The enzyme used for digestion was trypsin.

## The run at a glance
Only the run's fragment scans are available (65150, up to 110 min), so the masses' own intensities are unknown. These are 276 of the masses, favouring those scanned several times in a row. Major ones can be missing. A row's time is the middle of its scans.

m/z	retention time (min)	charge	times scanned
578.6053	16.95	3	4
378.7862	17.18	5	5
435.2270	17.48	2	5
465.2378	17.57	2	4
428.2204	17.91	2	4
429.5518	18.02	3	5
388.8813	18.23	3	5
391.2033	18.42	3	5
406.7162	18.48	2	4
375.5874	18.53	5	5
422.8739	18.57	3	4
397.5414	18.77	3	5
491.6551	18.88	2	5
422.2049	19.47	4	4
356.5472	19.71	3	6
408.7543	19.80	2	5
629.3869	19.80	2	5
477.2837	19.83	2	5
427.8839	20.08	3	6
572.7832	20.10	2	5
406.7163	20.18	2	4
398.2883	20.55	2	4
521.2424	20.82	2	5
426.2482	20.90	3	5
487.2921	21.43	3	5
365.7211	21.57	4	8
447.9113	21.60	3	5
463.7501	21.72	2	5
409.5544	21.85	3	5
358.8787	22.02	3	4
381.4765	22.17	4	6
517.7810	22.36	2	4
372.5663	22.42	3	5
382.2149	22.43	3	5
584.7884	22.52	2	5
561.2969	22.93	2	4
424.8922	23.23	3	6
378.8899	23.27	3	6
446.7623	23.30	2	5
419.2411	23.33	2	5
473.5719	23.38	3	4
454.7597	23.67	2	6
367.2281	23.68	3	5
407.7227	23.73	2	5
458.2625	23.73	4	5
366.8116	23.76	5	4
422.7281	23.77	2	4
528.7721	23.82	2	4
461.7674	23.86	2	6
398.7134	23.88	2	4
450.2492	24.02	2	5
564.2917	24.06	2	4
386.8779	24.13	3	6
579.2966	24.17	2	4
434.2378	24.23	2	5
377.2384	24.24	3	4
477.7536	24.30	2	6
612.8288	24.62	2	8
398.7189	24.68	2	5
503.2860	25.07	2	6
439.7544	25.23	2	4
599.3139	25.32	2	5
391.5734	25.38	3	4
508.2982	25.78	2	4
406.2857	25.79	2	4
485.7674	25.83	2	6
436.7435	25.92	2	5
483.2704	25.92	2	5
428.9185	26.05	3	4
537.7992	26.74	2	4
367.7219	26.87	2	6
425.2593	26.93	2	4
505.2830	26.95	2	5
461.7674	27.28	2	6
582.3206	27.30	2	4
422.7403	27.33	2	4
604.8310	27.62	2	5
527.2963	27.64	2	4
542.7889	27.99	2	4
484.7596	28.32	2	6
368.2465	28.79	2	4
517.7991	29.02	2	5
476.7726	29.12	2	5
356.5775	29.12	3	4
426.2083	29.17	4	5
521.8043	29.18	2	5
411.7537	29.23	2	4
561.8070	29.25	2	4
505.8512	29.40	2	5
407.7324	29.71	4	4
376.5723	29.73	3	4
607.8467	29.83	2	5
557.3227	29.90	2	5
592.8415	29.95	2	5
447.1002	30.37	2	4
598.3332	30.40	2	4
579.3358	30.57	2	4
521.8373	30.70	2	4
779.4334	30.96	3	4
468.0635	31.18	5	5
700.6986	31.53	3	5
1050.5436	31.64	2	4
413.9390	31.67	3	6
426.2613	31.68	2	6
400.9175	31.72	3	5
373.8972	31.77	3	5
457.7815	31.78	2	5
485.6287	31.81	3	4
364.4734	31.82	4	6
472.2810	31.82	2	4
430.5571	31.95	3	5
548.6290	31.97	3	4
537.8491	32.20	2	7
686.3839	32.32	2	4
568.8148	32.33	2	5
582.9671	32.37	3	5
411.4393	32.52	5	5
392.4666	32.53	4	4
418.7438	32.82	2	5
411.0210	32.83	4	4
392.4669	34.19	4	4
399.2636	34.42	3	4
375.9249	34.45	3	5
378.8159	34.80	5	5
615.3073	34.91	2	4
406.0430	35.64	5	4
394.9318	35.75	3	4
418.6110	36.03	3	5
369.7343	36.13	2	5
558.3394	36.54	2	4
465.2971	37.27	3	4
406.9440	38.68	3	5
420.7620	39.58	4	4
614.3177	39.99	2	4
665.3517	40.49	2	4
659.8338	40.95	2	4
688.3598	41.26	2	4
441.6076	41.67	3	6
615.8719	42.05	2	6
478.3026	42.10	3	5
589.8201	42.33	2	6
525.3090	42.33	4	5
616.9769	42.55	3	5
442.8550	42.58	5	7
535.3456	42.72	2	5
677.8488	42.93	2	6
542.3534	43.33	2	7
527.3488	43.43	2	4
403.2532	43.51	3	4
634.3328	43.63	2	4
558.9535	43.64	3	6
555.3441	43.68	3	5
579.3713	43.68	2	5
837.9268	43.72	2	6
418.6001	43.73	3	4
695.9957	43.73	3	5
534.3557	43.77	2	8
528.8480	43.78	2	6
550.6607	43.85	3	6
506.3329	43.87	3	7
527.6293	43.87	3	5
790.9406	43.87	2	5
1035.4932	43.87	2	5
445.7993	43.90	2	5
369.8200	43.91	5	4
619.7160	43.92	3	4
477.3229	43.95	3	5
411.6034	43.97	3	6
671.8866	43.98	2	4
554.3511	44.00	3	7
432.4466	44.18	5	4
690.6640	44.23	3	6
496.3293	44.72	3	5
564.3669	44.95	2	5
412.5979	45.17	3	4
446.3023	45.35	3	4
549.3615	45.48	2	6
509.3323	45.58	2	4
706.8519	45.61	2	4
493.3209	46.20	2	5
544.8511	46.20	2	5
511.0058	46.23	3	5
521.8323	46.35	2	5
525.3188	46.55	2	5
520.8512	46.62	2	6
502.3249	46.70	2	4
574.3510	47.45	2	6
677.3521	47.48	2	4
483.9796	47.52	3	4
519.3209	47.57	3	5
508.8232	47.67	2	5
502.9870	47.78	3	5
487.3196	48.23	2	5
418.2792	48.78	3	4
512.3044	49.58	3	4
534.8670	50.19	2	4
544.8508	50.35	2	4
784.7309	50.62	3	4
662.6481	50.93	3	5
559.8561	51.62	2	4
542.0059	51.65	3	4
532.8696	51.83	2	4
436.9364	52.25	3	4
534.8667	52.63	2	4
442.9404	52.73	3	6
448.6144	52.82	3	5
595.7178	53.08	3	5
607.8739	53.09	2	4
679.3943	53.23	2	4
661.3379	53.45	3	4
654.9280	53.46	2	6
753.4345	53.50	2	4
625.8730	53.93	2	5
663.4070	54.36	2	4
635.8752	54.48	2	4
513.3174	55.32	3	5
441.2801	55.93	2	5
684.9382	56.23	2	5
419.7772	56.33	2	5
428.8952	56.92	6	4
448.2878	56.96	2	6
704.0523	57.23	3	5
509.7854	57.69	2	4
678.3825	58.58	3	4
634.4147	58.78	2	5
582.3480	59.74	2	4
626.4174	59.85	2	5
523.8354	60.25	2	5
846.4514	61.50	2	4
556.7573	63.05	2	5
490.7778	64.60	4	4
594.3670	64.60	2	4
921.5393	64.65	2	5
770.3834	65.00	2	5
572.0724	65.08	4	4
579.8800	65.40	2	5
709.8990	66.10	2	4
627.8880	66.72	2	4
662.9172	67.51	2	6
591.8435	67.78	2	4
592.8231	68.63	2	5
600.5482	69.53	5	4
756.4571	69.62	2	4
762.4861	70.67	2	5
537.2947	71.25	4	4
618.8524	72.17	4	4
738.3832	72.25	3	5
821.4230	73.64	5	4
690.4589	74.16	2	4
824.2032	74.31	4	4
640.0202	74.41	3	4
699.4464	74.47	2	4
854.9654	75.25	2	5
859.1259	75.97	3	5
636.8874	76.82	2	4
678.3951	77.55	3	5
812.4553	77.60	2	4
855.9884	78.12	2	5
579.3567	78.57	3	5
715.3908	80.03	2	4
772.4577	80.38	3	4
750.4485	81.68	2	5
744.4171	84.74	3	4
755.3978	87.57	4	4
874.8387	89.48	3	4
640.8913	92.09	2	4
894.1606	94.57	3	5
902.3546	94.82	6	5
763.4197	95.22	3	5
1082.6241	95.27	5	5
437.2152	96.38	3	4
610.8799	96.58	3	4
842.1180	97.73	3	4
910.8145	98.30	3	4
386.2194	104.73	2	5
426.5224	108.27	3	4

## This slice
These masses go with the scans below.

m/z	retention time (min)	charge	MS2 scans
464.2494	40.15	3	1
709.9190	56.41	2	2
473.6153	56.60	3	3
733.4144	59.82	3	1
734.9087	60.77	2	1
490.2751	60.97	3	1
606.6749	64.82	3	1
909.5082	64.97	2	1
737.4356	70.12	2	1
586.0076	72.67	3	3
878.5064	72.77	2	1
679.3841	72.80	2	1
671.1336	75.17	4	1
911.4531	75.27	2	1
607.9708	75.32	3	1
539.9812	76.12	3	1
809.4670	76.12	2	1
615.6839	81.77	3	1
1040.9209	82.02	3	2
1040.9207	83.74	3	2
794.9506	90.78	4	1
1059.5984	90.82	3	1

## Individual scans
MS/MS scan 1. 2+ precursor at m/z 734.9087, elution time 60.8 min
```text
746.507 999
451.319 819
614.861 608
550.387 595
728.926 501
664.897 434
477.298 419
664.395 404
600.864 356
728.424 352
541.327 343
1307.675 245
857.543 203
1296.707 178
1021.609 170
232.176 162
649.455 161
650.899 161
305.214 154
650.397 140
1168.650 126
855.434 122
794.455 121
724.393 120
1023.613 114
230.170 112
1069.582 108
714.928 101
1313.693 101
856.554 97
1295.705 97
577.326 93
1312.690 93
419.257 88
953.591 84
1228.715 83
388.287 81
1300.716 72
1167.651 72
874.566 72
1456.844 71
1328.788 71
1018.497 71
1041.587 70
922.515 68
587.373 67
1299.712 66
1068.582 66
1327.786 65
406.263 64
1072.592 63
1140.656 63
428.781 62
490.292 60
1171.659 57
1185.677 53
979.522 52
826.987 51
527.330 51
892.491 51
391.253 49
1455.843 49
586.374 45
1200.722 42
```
Sequence: [TMTpro]-NASFMYK[TMTpro] (probable)
Peaks accounted for: tag ion (305.214), b1 (419.257), y1 (451.319), b2 (490.292), b3 (577.326), b4 (724.393), b5 (855.434), y4 (892.491), y5 (979.522), b6 (1018.497)
Probably co-isolated: [TMTpro]-TK[TMTpro]DQFVQPVVK[TMTpro], 3+, precursor 734.45. Ions: y2 (550.387), y3 (649.455), y4 (746.507), y5 (874.566), b3 (953.591), b5 (1228.715), b6 (1327.786), b7 (1455.843)

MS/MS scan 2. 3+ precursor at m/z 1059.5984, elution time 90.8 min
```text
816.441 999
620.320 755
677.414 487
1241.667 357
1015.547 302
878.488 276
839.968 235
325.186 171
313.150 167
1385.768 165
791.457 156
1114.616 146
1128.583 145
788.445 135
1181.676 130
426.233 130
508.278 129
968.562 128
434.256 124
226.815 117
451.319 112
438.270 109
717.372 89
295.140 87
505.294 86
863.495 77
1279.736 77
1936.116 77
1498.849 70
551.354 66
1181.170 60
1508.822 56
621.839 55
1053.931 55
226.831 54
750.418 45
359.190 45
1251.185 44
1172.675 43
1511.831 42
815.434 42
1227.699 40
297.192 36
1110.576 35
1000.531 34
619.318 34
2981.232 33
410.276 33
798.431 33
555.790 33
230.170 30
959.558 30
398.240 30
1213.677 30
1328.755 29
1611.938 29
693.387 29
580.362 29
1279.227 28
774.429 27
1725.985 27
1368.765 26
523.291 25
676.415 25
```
Sequence: [TMTpro]-EADPVPSQLPLNLIGTLVHSNPEK[TMTpro] (secure)
Peaks accounted for: int. PSQ-H2O (295.140), int. PSQ (313.150), int. PLN (325.186), int. NLIG (398.240), int. PSQL (426.233), b1 (434.256), int. LPLN (438.270), y1 (451.319), b2 (505.294), y6++ (508.278), int. PLNLI (551.354), y2 (580.362), b3 (620.320), y3 (677.414), y10++ (693.387), b4 (717.372), y4-NH3 (774.429), a5 (788.445), y4 (791.457), b5-H2O (798.431), b5 (816.441), y13++ (863.495), y5 (878.488), y15-H2O++ (959.558), y15++ (968.562), b7 (1000.531), y6 (1015.547), b8-H2O (1110.576), y7 (1114.616), b8 (1128.583), y19++ (1181.170), y19++ iso1 (1181.676), a9 (1213.677), y8 (1227.699), b9 (1241.667), y21++ (1279.227), y21++ iso1 (1279.736), y9 (1328.755), y10 (1385.768), y11 (1498.849), y12 (1611.938), y13 (1725.985), y15 (1936.116)

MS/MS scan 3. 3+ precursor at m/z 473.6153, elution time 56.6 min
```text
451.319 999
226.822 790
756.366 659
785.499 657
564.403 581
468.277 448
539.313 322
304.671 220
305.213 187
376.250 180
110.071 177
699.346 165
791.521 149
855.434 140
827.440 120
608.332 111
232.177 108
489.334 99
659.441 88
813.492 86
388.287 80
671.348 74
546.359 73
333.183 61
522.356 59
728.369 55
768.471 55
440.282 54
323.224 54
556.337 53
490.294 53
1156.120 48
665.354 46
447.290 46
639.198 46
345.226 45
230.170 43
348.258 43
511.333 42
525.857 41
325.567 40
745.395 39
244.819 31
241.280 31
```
Sequence: [TMTpro]-YAC[Carbamidomethyl]GVIK[TMTpro] (secure)
Peaks accounted for: tag ion (305.213), a1 (440.282), y1 (451.319), b1 (468.277), b2 (539.313), y2 (564.403), a3 (671.348), b3 (699.346), a4 (728.369), b4 (756.366), a5 (827.440), b5 (855.434)

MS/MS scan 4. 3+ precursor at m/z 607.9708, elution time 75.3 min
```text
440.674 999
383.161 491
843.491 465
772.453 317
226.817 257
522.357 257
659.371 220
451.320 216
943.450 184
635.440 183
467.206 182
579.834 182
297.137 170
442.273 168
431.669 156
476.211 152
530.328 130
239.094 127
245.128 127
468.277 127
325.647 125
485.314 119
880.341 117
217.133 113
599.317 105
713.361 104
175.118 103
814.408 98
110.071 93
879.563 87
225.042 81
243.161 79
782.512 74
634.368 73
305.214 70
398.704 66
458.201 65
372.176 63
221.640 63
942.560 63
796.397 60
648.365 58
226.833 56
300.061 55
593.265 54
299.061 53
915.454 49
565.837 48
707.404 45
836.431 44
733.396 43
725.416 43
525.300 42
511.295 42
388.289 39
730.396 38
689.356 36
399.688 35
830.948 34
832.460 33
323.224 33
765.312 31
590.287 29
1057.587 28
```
Sequence: [TMTpro]-HC[Trioxidation]GDDVALEELIR (probable)
Peaks accounted for: imm. H (110.071), y1 (175.118), b1++ (221.640), b2++ (297.137), tag ion (305.214), b3++ (325.647), int. LEE (372.176), b4++ (383.161), b5-H2O++ (431.669), b5++ (440.674), b1 (442.273), y4 (530.328), b2 (593.265), y5 (659.371), b4 (765.312), y6 (772.453), y7 (843.491), b5 (880.341), y8 (942.560), y9 (1057.587)

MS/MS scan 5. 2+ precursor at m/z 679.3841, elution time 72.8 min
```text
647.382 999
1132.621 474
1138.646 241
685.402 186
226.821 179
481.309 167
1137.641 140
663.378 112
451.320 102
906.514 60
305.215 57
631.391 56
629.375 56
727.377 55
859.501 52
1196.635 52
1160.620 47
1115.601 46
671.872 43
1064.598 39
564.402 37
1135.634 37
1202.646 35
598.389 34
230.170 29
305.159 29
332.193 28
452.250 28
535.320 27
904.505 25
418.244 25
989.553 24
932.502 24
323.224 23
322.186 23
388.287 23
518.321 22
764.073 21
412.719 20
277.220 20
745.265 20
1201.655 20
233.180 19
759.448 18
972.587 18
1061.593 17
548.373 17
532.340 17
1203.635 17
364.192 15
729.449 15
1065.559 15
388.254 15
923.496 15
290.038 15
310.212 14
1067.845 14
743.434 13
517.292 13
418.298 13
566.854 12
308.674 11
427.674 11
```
Sequence: [TMTpro]-M[Oxidation]FQPVIFR (probable)
Peaks accounted for: y2-NH3 (305.159), tag ion (305.215), y2 (322.186), y3-NH3 (418.244), b1 (452.250), b2-CH4SO (535.320), y5 (631.391), parent-CH4SO++ (647.382), b3-CH4SO (663.378), b3 (727.377), y6 (759.448), b5-CH4SO (859.501), y7 (906.514), b5 (923.496), b6-CH4SO (972.587)

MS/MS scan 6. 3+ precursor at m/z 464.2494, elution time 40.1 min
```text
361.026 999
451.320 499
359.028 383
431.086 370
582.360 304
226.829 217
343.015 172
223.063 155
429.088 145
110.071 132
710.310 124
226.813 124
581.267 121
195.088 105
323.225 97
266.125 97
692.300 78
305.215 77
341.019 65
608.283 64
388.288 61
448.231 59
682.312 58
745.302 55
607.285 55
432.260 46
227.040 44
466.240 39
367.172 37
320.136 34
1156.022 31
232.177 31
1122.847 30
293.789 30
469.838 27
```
Sequence: GHATVDEVMK[TMTpro] (secure)
Peaks accounted for: imm. H (110.071), b2 (195.088), b3 (266.125), tag ion (305.215), b4 (367.172), b5-H2O (448.231), y1 (451.320), b5 (466.240), b6 (581.267), y2 (582.360), a7 (682.312), b7-H2O (692.300), b7 (710.310)

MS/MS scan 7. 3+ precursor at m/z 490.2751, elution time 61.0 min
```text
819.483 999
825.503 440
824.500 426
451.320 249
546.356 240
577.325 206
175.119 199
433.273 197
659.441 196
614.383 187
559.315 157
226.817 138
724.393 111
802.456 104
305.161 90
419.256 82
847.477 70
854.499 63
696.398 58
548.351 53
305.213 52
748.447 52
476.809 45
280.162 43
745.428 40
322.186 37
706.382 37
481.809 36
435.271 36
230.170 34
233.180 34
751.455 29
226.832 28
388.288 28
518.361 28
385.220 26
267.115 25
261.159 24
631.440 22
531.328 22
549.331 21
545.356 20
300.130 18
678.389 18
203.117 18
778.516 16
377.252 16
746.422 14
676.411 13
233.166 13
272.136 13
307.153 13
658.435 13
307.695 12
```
Same neutral mass as scan 1, in a different charge state and at about the same time. Shared peaks include that scan's b1, b3, b4 and y1.
Sequence: [TMTpro]-NASFMYK[TMTpro] (probable)
Peaks accounted for: tag ion (305.213), y2++ (307.695), b1 (419.256), y1 (451.320), a3 (549.331), b3-H2O (559.315), b3 (577.325), y2 (614.383), a4 (696.398), b4-H2O (706.382), b4 (724.393), y3 (745.428)

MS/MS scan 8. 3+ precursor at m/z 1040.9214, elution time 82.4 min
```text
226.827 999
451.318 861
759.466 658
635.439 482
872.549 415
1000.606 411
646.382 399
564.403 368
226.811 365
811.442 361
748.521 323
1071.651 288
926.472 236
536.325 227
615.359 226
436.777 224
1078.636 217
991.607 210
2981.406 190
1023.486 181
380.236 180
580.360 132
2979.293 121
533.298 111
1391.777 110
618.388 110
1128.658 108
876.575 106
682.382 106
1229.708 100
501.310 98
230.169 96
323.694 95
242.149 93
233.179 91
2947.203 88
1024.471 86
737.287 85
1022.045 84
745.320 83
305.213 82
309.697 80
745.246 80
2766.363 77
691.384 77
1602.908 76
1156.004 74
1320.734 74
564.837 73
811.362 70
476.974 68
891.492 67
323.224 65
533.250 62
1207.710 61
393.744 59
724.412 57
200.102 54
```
Sequence: [TMTpro]-NNILLQAGTSTLAQANQSN[Deamidated]QLALK[TMTpro] (probable); alternatively [TMTpro]-NNILLQAGTSTLAQANQSNQ[Deamidated]LALK[TMTpro] (outside chance)
The site of the modification is ambiguous.
Peaks accounted for (top candidate): int. QA (200.102), int. LQ (242.149), tag ion (305.213), y1 (451.318), b2 (533.298), y2 (564.403), a3 (618.388), y3 (635.439), b3 (646.382), y4 (748.521), b4 (759.466), b5 (872.549), y5 (876.575), y6 (991.607), b6 (1000.606), b7 (1071.651), y7 (1078.636), b8 (1128.658), b9 (1229.708), y9 (1320.734), y10 (1391.777)

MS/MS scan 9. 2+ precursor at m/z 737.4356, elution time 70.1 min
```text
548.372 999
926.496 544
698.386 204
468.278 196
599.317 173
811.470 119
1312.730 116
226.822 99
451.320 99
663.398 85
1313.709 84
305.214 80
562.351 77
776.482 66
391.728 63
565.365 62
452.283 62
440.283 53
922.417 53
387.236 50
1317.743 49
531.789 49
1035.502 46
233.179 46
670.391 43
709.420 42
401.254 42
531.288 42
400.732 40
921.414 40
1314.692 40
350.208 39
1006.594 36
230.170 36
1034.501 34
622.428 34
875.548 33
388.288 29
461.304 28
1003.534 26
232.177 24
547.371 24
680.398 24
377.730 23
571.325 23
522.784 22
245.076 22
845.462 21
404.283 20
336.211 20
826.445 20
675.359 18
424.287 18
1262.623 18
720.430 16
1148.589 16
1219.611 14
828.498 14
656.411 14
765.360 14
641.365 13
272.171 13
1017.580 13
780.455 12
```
Sequence: [TMTpro]-YMVLDPK[TMTpro] (secure)
Peaks accounted for: tag ion (305.214), a1 (440.283), y1 (451.320), b1 (468.278), y2 (548.372), a2 (571.325), b2 (599.317), y3 (663.398), a3 (670.391), b3 (698.386), y4 (776.482), b4 (811.470), y5 (875.548), b5 (926.496), y6 (1006.594)
Probably co-isolated: [TMTpro]-VFM[Oxidation]QPASEGTGIIAGGAMR, 3+, precursor 738.38. Ions: y7 (675.359), b4 (826.445), y9 (845.462), y11 (1003.534), y13 (1219.611)

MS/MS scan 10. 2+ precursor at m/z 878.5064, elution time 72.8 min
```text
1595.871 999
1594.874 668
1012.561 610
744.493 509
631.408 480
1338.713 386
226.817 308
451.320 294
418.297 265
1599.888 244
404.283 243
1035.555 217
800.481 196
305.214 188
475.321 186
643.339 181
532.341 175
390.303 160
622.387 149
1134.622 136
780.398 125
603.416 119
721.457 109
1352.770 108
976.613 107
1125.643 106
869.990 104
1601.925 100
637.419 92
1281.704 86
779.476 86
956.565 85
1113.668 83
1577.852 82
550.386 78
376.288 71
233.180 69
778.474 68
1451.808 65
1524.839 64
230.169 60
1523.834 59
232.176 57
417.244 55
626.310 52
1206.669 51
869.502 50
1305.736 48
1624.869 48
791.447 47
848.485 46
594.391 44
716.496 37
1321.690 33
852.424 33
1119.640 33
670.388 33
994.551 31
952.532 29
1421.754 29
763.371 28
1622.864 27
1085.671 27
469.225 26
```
Sequence: [TMTpro]-IGFVGVVHPELER (secure)
Peaks accounted for: tag ion (305.214), a1 (390.303), y3 (417.244), b1 (418.297), int. PELE (469.225), b2 (475.321), a3 (594.391), b3 (622.387), y5-NH3 (626.310), y5 (643.339), b10++ (670.388), b4 (721.457), y6-NH3 (763.371), b5 (778.474), y6 (780.398), b12++ (791.447), parent-H2O++ (869.502), parent-NH3++ (869.990), b7 (976.613), y9 (1035.555), a8 (1085.671), b8 (1113.668), y10 (1134.622), y12-NH3 (1321.690), y12 (1338.713)
Probably co-isolated: [TMTpro]-VAGVIPDYSVK[TMTpro], 2+, precursor 878.53. Ions: y1 (451.320), b3 (532.341), y2 (550.386), b4 (631.408), y3 (637.419), b5 (744.493), y4 (800.481), b7 (956.565), y6 (1012.561), b8 (1119.640), y7 (1125.643), b9 (1206.669), b10 (1305.736), y10 (1352.770)

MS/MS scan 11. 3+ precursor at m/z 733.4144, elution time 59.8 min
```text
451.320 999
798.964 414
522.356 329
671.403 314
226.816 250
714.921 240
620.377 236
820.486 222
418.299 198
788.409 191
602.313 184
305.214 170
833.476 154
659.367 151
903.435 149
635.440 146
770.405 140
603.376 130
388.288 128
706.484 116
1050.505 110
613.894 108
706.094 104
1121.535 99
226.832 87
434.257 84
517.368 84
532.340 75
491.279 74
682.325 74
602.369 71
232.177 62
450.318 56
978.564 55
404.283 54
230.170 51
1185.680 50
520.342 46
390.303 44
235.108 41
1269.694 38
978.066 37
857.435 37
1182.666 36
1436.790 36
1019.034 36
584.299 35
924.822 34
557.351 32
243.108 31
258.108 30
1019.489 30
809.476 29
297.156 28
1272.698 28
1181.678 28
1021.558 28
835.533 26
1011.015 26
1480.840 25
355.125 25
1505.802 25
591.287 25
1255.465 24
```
Sequence: [TMTpro]-IVNYK[TMTpro]DSPAC[Trioxidation]K[TMTpro] (probable)
Peaks accounted for: tag ion (305.214), a1 (390.303), b1 (418.299), y1 (451.320), b2 (517.368), y2-H2O (584.299), y2 (602.313), b5++ (613.894), b6++ (671.403), b7++ (714.921), y4 (770.405), b9++ (798.964), y5 (857.435)

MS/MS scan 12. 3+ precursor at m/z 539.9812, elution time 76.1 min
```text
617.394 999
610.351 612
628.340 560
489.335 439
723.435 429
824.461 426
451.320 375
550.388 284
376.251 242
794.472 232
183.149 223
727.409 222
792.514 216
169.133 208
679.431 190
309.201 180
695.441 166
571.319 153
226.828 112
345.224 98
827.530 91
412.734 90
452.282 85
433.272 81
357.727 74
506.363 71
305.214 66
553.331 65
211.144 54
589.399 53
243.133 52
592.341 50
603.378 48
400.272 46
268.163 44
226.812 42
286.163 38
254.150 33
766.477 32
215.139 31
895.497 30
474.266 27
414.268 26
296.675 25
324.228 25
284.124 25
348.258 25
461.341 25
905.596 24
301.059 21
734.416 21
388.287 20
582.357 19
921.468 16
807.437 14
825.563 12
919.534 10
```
Sequence: [TMTpro]-FTGLAPVGPEGLR (secure)
Peaks accounted for: int. PVG (254.150), int. APV (268.163), int. GPE (284.124), y5++ (286.163), tag ion (305.214), y3 (345.224), y8++ (412.734), b1 (452.282), y4 (474.266), b2 (553.331), y5 (571.319), a3 (582.357), b3-H2O (592.341), b3 (610.351), y6 (628.340), a4 (695.441), b4 (723.435), y7 (727.409), a5 (766.477), b5 (794.472), y8-NH3 (807.437), y8 (824.461), y9 (895.497)
Probably co-isolated: [TMTpro]-AIQPILEVK[TMTpro], 3+, precursor 540.35. Ions: y1 (451.320), b2 (489.335), y2 (550.388), b3 (617.394), y3 (679.431), y4 (792.514), b5 (827.530), y5 (905.596)

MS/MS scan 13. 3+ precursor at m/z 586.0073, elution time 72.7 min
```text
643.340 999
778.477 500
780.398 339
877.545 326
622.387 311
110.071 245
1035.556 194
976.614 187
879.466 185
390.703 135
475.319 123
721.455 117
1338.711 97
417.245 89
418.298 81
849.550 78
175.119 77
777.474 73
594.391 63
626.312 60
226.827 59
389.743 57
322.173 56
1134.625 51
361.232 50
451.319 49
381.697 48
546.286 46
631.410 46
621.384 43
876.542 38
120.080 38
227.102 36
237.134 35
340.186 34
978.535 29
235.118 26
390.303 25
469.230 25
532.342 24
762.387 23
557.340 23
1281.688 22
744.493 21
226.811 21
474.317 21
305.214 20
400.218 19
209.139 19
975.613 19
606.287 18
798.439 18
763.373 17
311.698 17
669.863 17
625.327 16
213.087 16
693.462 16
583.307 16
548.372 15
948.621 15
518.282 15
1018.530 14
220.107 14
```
Same neutral mass as scan 10, at another charge and at about the same time. Recurring here: scan 10's b5, b7, y3, y5, y6, y9, y10 and y12.
Sequence: [TMTpro]-IGFVGVVHPELER (secure)
Peaks accounted for: imm. H (110.071), imm. F (120.080), y1 (175.119), int. VH-CO (209.139), int. PE (227.102), int. HP (235.118), int. VH (237.134), tag ion (305.214), y5++ (322.173), int. PEL (340.186), y6-H2O++ (381.697), a1 (390.303), y6++ (390.703), y3-NH3 (400.218), y3 (417.245), b1 (418.298), int. PELE (469.230), b2 (475.319), y9++ (518.282), y4 (546.286), b8++ (557.340), a3 (594.391), b3 (622.387), y5-H2O (625.327), y5-NH3 (626.312), y5 (643.340), y12++ (669.863), a4 (693.462), b4 (721.455), y6-H2O (762.387), y6-NH3 (763.373), b5 (778.477), y6 (780.398), a6 (849.550), b6 (877.545), y7 (879.466), a7 (948.621), b7 (976.614), y8 (978.535), y9-NH3 (1018.530), y9 (1035.556), y10 (1134.625), y11 (1281.688), y12 (1338.711)

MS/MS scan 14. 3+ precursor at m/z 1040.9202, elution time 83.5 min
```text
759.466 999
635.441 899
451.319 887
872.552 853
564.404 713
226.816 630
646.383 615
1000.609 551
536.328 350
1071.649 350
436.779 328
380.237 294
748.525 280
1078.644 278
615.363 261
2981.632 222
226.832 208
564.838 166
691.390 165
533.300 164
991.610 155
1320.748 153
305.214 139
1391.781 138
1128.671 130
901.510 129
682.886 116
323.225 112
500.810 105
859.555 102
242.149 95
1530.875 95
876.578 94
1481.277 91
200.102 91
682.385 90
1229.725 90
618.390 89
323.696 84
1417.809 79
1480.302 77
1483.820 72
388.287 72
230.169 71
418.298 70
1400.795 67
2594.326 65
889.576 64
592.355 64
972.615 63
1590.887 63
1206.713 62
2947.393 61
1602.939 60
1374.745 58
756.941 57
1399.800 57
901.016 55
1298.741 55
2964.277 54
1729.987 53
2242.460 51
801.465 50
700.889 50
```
Same precursor as scan 8. Recurring here: scan 8's y2, y3, y4, y5, y6, y7, y9 and y10.
Sequence: [TMTpro]-NNILLQAGTSTLAQANQSN[Deamidated]QLALK[TMTpro] (probable)
Peaks accounted for: int. QA (200.102), int. LQ (242.149), tag ion (305.214), y1 (451.319), b2 (533.300), y2 (564.404), a3 (618.390), y3 (635.441), b3 (646.383), y4 (748.525), b4 (759.466), y5-NH3 (859.555), b5 (872.552), y5 (876.578), y23+++ (901.510), a6 (972.615), y6 (991.610), b6 (1000.609), b7 (1071.649), y7 (1078.644), b8 (1128.671), y8 (1206.713), b9 (1229.725), b10-H2O (1298.741), y9 (1320.748), y10-NH3 (1374.745), y10 (1391.781), b11-H2O (1399.800), b11-H2O iso1 (1400.795), b11 (1417.809), b12 (1530.875), y12 (1590.887), b14 (1729.987)

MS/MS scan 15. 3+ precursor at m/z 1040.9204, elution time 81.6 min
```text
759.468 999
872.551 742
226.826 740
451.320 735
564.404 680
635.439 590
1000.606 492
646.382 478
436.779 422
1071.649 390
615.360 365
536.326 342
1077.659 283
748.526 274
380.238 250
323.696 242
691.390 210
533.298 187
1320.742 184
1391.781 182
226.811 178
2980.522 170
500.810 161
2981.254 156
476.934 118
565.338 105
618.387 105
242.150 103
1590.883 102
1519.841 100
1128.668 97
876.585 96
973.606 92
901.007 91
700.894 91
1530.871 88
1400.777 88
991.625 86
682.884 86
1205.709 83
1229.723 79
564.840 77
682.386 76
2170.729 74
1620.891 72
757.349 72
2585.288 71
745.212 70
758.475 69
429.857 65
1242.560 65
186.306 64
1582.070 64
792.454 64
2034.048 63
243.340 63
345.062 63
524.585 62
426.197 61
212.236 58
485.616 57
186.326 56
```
Same precursor as scan 14, but 2 min earlier. A modification may sit on another residue here, which would move the fragments between the two sites. Shared peaks include scan 14's y1, y2, y3, y4, y5, y9, y10 and y12.
Sequence: [TMTpro]-NNILLQAGTSTLAQAN[Deamidated]QSNQLALK[TMTpro] (probable); alternatively [TMTpro]-NNILLQAGTSTLAQANQ[Deamidated]SNQLALK[TMTpro] (outside chance)
The site of the modification is ambiguous.
Peaks accounted for (top candidate): int. LQ (242.150), y1 (451.320), b2 (533.298), y2 (564.404), a3 (618.387), y3 (635.439), b3 (646.382), y4 (748.526), b4 (759.468), b5 (872.551), y5 (876.585), y6-NH3 (973.606), b6 (1000.606), b7 (1071.649), y7 (1077.659), b8 (1128.668), y8 (1205.709), b9 (1229.723), y9 (1320.742), y10 (1391.781), b11-NH3 (1400.777), y11 (1519.841), b12 (1530.871), y12 (1590.883)

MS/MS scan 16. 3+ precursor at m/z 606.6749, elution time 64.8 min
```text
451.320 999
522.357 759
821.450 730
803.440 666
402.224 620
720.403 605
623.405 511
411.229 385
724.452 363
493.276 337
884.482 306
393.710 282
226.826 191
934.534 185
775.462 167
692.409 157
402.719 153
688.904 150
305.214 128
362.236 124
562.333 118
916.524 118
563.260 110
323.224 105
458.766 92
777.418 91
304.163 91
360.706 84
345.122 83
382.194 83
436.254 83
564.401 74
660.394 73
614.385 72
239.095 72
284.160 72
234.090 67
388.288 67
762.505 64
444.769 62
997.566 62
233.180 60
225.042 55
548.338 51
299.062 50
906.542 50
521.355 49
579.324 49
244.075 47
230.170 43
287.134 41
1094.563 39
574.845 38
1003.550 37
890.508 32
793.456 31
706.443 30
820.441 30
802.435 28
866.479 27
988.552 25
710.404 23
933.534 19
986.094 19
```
Sequence: [TMTpro]-GMNITIC[Carbamidomethyl]TTAK[TMTpro] (secure)
Peaks accounted for: tag ion (305.214), b1 (362.236), y1 (451.320), b2 (493.276), y2 (522.357), a3 (579.324), y3 (623.405), a4 (692.409), y4-H2O (706.443), b4 (720.403), y4 (724.452), a5 (793.456), b5-H2O (803.440), b5 (821.450), y5-H2O (866.479), y5 (884.482), a6 (906.542), b6-H2O (916.524), b6 (934.534), y6 (997.566), b7 (1094.563)

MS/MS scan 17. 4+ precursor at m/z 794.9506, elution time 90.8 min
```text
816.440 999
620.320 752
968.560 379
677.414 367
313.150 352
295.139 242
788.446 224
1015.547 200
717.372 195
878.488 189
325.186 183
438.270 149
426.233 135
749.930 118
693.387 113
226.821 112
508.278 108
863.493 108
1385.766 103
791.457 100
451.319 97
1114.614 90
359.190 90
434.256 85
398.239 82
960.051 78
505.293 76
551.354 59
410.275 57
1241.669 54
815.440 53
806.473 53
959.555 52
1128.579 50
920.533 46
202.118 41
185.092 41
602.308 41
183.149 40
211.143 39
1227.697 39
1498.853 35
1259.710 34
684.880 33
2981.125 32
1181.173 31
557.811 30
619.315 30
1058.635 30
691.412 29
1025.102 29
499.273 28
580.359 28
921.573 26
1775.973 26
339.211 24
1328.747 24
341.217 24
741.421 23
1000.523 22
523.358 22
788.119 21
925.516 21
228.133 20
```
Same neutral mass as scan 2, at another charge and at about the same time. Recurring here: that scan's y8, y9, y10, y10++, y11, y13++, y15++ and y19++.
Sequence: [TMTpro]-EADPVPSQLPLNLIGTLVHSNPEK[TMTpro] (secure)
Peaks accounted for: int. LP-CO (183.149), int. PS (185.092), int. LP (211.143), int. LN (228.133), int. PSQ-H2O (295.139), int. PSQ (313.150), int. PLN (325.186), y3++ (339.211), int. LNL (341.217), int. NLIG (398.239), int. PSQL (426.233), b1 (434.256), int. LPLN (438.270), y1 (451.319), y6-H2O++ (499.273), b2 (505.293), y6++ (508.278), int. PLNLI (551.354), y7++ (557.811), y2 (580.359), b3-H2O (602.308), b3 (620.320), y3 (677.414), y10-NH3++ (684.880), y10++ (693.387), b4 (717.372), y11-NH3++ (741.421), y11++ (749.930), a5 (788.446), y4 (791.457), y12++ (806.473), b5 (816.440), y13++ (863.493), y5 (878.488), y15-H2O++ (959.555), y15-NH3++ (960.051), y15++ (968.560), b7 (1000.523), y6 (1015.547), y16++ (1025.102), y7 (1114.614), b8 (1128.579), y19++ (1181.173), y8 (1227.697), b9 (1241.669), y9 (1328.747), y10 (1385.766), y11 (1498.853)

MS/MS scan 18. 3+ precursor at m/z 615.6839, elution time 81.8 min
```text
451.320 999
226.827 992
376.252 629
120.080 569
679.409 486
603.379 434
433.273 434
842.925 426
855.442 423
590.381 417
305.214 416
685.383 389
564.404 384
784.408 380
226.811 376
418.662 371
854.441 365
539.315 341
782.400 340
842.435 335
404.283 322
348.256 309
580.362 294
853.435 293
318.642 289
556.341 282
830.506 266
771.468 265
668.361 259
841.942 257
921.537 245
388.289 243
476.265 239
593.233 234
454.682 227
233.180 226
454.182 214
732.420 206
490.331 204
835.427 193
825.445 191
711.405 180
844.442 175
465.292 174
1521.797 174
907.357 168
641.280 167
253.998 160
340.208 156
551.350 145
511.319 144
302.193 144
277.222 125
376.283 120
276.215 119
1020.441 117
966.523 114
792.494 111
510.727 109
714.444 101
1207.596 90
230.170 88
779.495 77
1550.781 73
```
Sequence: [TMTpro]-VFQLEVNMEK[TMTpro] (secure)
Peaks accounted for: imm. F (120.080), tag ion (305.214), b1 (404.283), y1 (451.320), b2 (551.350), y2 (580.362), b3 (679.409), y3 (711.405), b4 (792.494), y4 (825.445), b5 (921.537)

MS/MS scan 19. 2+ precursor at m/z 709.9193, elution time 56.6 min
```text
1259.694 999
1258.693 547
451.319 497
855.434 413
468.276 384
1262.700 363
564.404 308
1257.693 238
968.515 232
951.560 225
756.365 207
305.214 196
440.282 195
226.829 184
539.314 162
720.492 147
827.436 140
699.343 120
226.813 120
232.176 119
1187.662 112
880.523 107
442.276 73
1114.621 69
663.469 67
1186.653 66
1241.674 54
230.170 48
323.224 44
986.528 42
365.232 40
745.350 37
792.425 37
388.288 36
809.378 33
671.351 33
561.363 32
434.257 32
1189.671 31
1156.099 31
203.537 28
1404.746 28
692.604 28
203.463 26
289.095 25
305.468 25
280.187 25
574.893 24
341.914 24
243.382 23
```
The same neutral mass as scan 3, at another charge and at about the same time. Recurring here: scan 3's b1, b2, b3, b4, b5, y1 and y2.
Sequence: [TMTpro]-YAC[Carbamidomethyl]GVIK[TMTpro] (secure)
Peaks accounted for: int. AC[Carbamidomethyl]G (289.095), tag ion (305.214), a1 (440.282), y1 (451.319), b1 (468.276), b2 (539.314), y2 (564.404), y3 (663.469), a3 (671.351), b3 (699.343), y4 (720.492), b4 (756.365), a5 (827.436), b5 (855.434), y5 (880.523), y6 (951.560), b6 (968.515)

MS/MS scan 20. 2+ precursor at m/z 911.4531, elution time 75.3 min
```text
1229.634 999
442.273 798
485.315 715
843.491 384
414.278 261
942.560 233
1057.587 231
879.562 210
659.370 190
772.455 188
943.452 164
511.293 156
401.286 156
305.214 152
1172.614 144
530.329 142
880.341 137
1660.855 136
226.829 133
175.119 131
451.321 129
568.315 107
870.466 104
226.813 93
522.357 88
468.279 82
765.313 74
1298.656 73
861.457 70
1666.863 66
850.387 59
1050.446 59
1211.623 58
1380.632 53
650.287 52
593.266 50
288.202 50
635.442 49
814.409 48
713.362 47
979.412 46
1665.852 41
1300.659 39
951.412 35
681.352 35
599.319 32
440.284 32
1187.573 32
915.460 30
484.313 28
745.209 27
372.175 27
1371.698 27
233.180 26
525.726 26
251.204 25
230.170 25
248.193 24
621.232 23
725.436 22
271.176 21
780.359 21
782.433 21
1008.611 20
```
The same neutral mass as scan 4, in a different charge state and at about the same time. Shared peaks include that scan's b5, y1, y4, y5, y6, y7, y8 and y9.
Sequence: [TMTpro]-HC[Trioxidation]GDDVALEELIR (probable)
Peaks accounted for: y1 (175.119), y2-NH3 (271.176), y2 (288.202), tag ion (305.214), int. LEE (372.175), y3 (401.286), a1 (414.278), b1 (442.273), b7++ (525.726), y4 (530.329), b2 (593.266), b3 (650.287), y5 (659.370), b4 (765.313), y6 (772.455), y7 (843.491), b5 (880.341), y8 (942.560), a6 (951.412), b6 (979.412), b7 (1050.446), y9 (1057.587), y10 (1172.614), y11-H2O (1211.623), y11 (1229.634), y12 (1380.632)

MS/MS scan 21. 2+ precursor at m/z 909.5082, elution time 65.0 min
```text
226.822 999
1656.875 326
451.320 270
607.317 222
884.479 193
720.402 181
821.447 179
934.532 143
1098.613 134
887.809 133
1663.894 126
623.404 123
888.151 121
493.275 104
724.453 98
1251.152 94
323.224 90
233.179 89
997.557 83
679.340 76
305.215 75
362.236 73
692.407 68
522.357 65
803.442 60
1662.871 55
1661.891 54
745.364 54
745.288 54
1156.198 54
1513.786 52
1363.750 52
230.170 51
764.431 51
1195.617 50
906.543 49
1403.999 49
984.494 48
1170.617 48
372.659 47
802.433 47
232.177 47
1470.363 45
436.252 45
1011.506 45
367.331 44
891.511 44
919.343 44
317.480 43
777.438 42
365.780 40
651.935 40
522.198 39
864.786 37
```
The same neutral mass as scan 16, at another charge and at about the same time. The peaks in common include that scan's b5, b6, y1, y2, y3, y4, y5 and y6.
Sequence: [TMTpro]-GMNITIC[Carbamidomethyl]TTAK[TMTpro] (secure)
Peaks accounted for: tag ion (305.215), b1 (362.236), y1 (451.320), b2 (493.275), y2 (522.357), b3 (607.317), y3 (623.404), a4 (692.407), b4 (720.402), y4 (724.453), b5-H2O (803.442), b5 (821.447), y5 (884.479), a6 (906.543), b6 (934.532), y6 (997.557), y7 (1098.613), b8 (1195.617)

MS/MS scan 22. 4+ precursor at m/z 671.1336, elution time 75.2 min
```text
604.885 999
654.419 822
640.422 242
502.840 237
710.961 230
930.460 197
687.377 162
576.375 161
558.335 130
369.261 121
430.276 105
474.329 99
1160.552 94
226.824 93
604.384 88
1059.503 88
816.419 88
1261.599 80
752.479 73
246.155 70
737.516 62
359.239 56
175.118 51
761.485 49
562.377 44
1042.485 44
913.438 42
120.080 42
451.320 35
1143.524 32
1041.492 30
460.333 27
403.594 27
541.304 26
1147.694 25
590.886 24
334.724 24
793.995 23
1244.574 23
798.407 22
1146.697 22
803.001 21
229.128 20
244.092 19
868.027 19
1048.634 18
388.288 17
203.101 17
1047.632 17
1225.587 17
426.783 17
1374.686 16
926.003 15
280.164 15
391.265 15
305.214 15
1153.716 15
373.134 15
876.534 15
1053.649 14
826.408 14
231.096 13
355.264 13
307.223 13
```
Sequence: [TMTpro]-K[TMTpro]PIGFGVLTTENEEQALAR (secure)
Peaks accounted for: imm. F (120.080), y1 (175.118), int. TT (203.101), y2-NH3 (229.128), int. TE (231.096), int. EN (244.092), y2 (246.155), tag ion (305.214), y3 (359.239), b1++ (369.261), int. ENE (373.134), y4 (430.276), b3++ (474.329), b4++ (502.840), y5-NH3 (541.304), y5 (558.335), b5++ (576.375), b6++ (604.885), b7++ (654.419), y6 (687.377), b8++ (710.961), b1 (737.516), b9-H2O++ (752.479), b9++ (761.485), y7-H2O (798.407), b10-H2O++ (803.001), y7 (816.419), b11++ (876.534), y8-NH3 (913.438), y8 (930.460), y9-H2O (1041.492), y9-NH3 (1042.485), y9 (1059.503), y10-NH3 (1143.524), y10 (1160.552), y11-NH3 (1244.574), y11 (1261.599), y12 (1374.686)

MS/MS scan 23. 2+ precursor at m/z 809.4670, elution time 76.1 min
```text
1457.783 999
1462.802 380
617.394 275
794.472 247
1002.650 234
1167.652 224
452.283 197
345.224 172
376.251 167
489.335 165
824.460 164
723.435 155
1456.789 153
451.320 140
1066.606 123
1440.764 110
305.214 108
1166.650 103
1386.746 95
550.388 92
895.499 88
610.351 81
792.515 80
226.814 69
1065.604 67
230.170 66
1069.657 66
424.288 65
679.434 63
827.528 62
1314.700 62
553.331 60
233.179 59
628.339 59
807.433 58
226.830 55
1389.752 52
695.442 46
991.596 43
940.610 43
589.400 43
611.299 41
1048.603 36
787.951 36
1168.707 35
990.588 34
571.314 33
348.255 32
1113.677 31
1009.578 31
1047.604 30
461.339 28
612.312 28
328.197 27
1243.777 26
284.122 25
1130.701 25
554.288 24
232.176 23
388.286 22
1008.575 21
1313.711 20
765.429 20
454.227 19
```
The same neutral mass as scan 12, in a different charge state and at about the same time. The peaks in common include that scan's b3, b4, b5, y3, y5, y6, y8 and y9.
Sequence: [TMTpro]-FTGLAPVGPEGLR (secure)
Peaks accounted for: int. GPE (284.122), tag ion (305.214), y3-NH3 (328.197), y3 (345.224), a1 (424.288), b1 (452.283), b2 (553.331), y5-NH3 (554.288), y5 (571.314), b3 (610.351), y6 (628.339), a4 (695.442), b4 (723.435), b5 (794.472), y8-NH3 (807.433), y8 (824.460), y9 (895.499), b7 (990.588), y10 (1008.575), b8 (1047.604), b8 iso1 (1048.603), y11 (1065.604), y12 (1166.650)
Probably co-isolated: [TMTpro]-AIQPILEVK[TMTpro], 2+, precursor 810.02. Ions: y1 (451.320), b2 (489.335), y2 (550.388), b3 (617.394), y3 (679.434), y4 (792.515), b5 (827.528), b6 (940.610), y6 (1002.650), b7 (1069.657), y7 (1130.701)

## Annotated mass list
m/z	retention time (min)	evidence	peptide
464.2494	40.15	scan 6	GHATVDEVMK[TMTpro]
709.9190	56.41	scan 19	[TMTpro]-YAC[Carbamidomethyl]GVIK[TMTpro]
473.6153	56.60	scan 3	[TMTpro]-YAC[Carbamidomethyl]GVIK[TMTpro]
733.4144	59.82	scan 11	[TMTpro]-IVNYK[TMTpro]DSPAC[Trioxidation]K[TMTpro]
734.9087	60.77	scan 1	[TMTpro]-NASFMYK[TMTpro]
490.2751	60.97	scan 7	[TMTpro]-NASFMYK[TMTpro]
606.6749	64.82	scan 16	[TMTpro]-GMNITIC[Carbamidomethyl]TTAK[TMTpro]
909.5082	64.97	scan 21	[TMTpro]-GMNITIC[Carbamidomethyl]TTAK[TMTpro]
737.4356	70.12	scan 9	[TMTpro]-YMVLDPK[TMTpro]
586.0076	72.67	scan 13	[TMTpro]-IGFVGVVHPELER
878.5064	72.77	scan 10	[TMTpro]-IGFVGVVHPELER
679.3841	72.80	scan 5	[TMTpro]-M[Oxidation]FQPVIFR
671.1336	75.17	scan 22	[TMTpro]-K[TMTpro]PIGFGVLTTENEEQALAR
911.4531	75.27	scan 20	[TMTpro]-HC[Trioxidation]GDDVALEELIR
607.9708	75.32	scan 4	[TMTpro]-HC[Trioxidation]GDDVALEELIR
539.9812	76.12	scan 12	[TMTpro]-FTGLAPVGPEGLR
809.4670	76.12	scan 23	[TMTpro]-FTGLAPVGPEGLR
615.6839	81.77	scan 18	[TMTpro]-VFQLEVNMEK[TMTpro]
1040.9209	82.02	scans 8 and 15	[TMTpro]-NNILLQAGTSTLAQANQSN[Deamidated]QLALK[TMTpro] (site uncertain)
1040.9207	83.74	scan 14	[TMTpro]-NNILLQAGTSTLAQANQSN[Deamidated]QLALK[TMTpro]
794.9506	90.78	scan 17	[TMTpro]-EADPVPSQLPLNLIGTLVHSNPEK[TMTpro]
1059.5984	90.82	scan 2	[TMTpro]-EADPVPSQLPLNLIGTLVHSNPEK[TMTpro]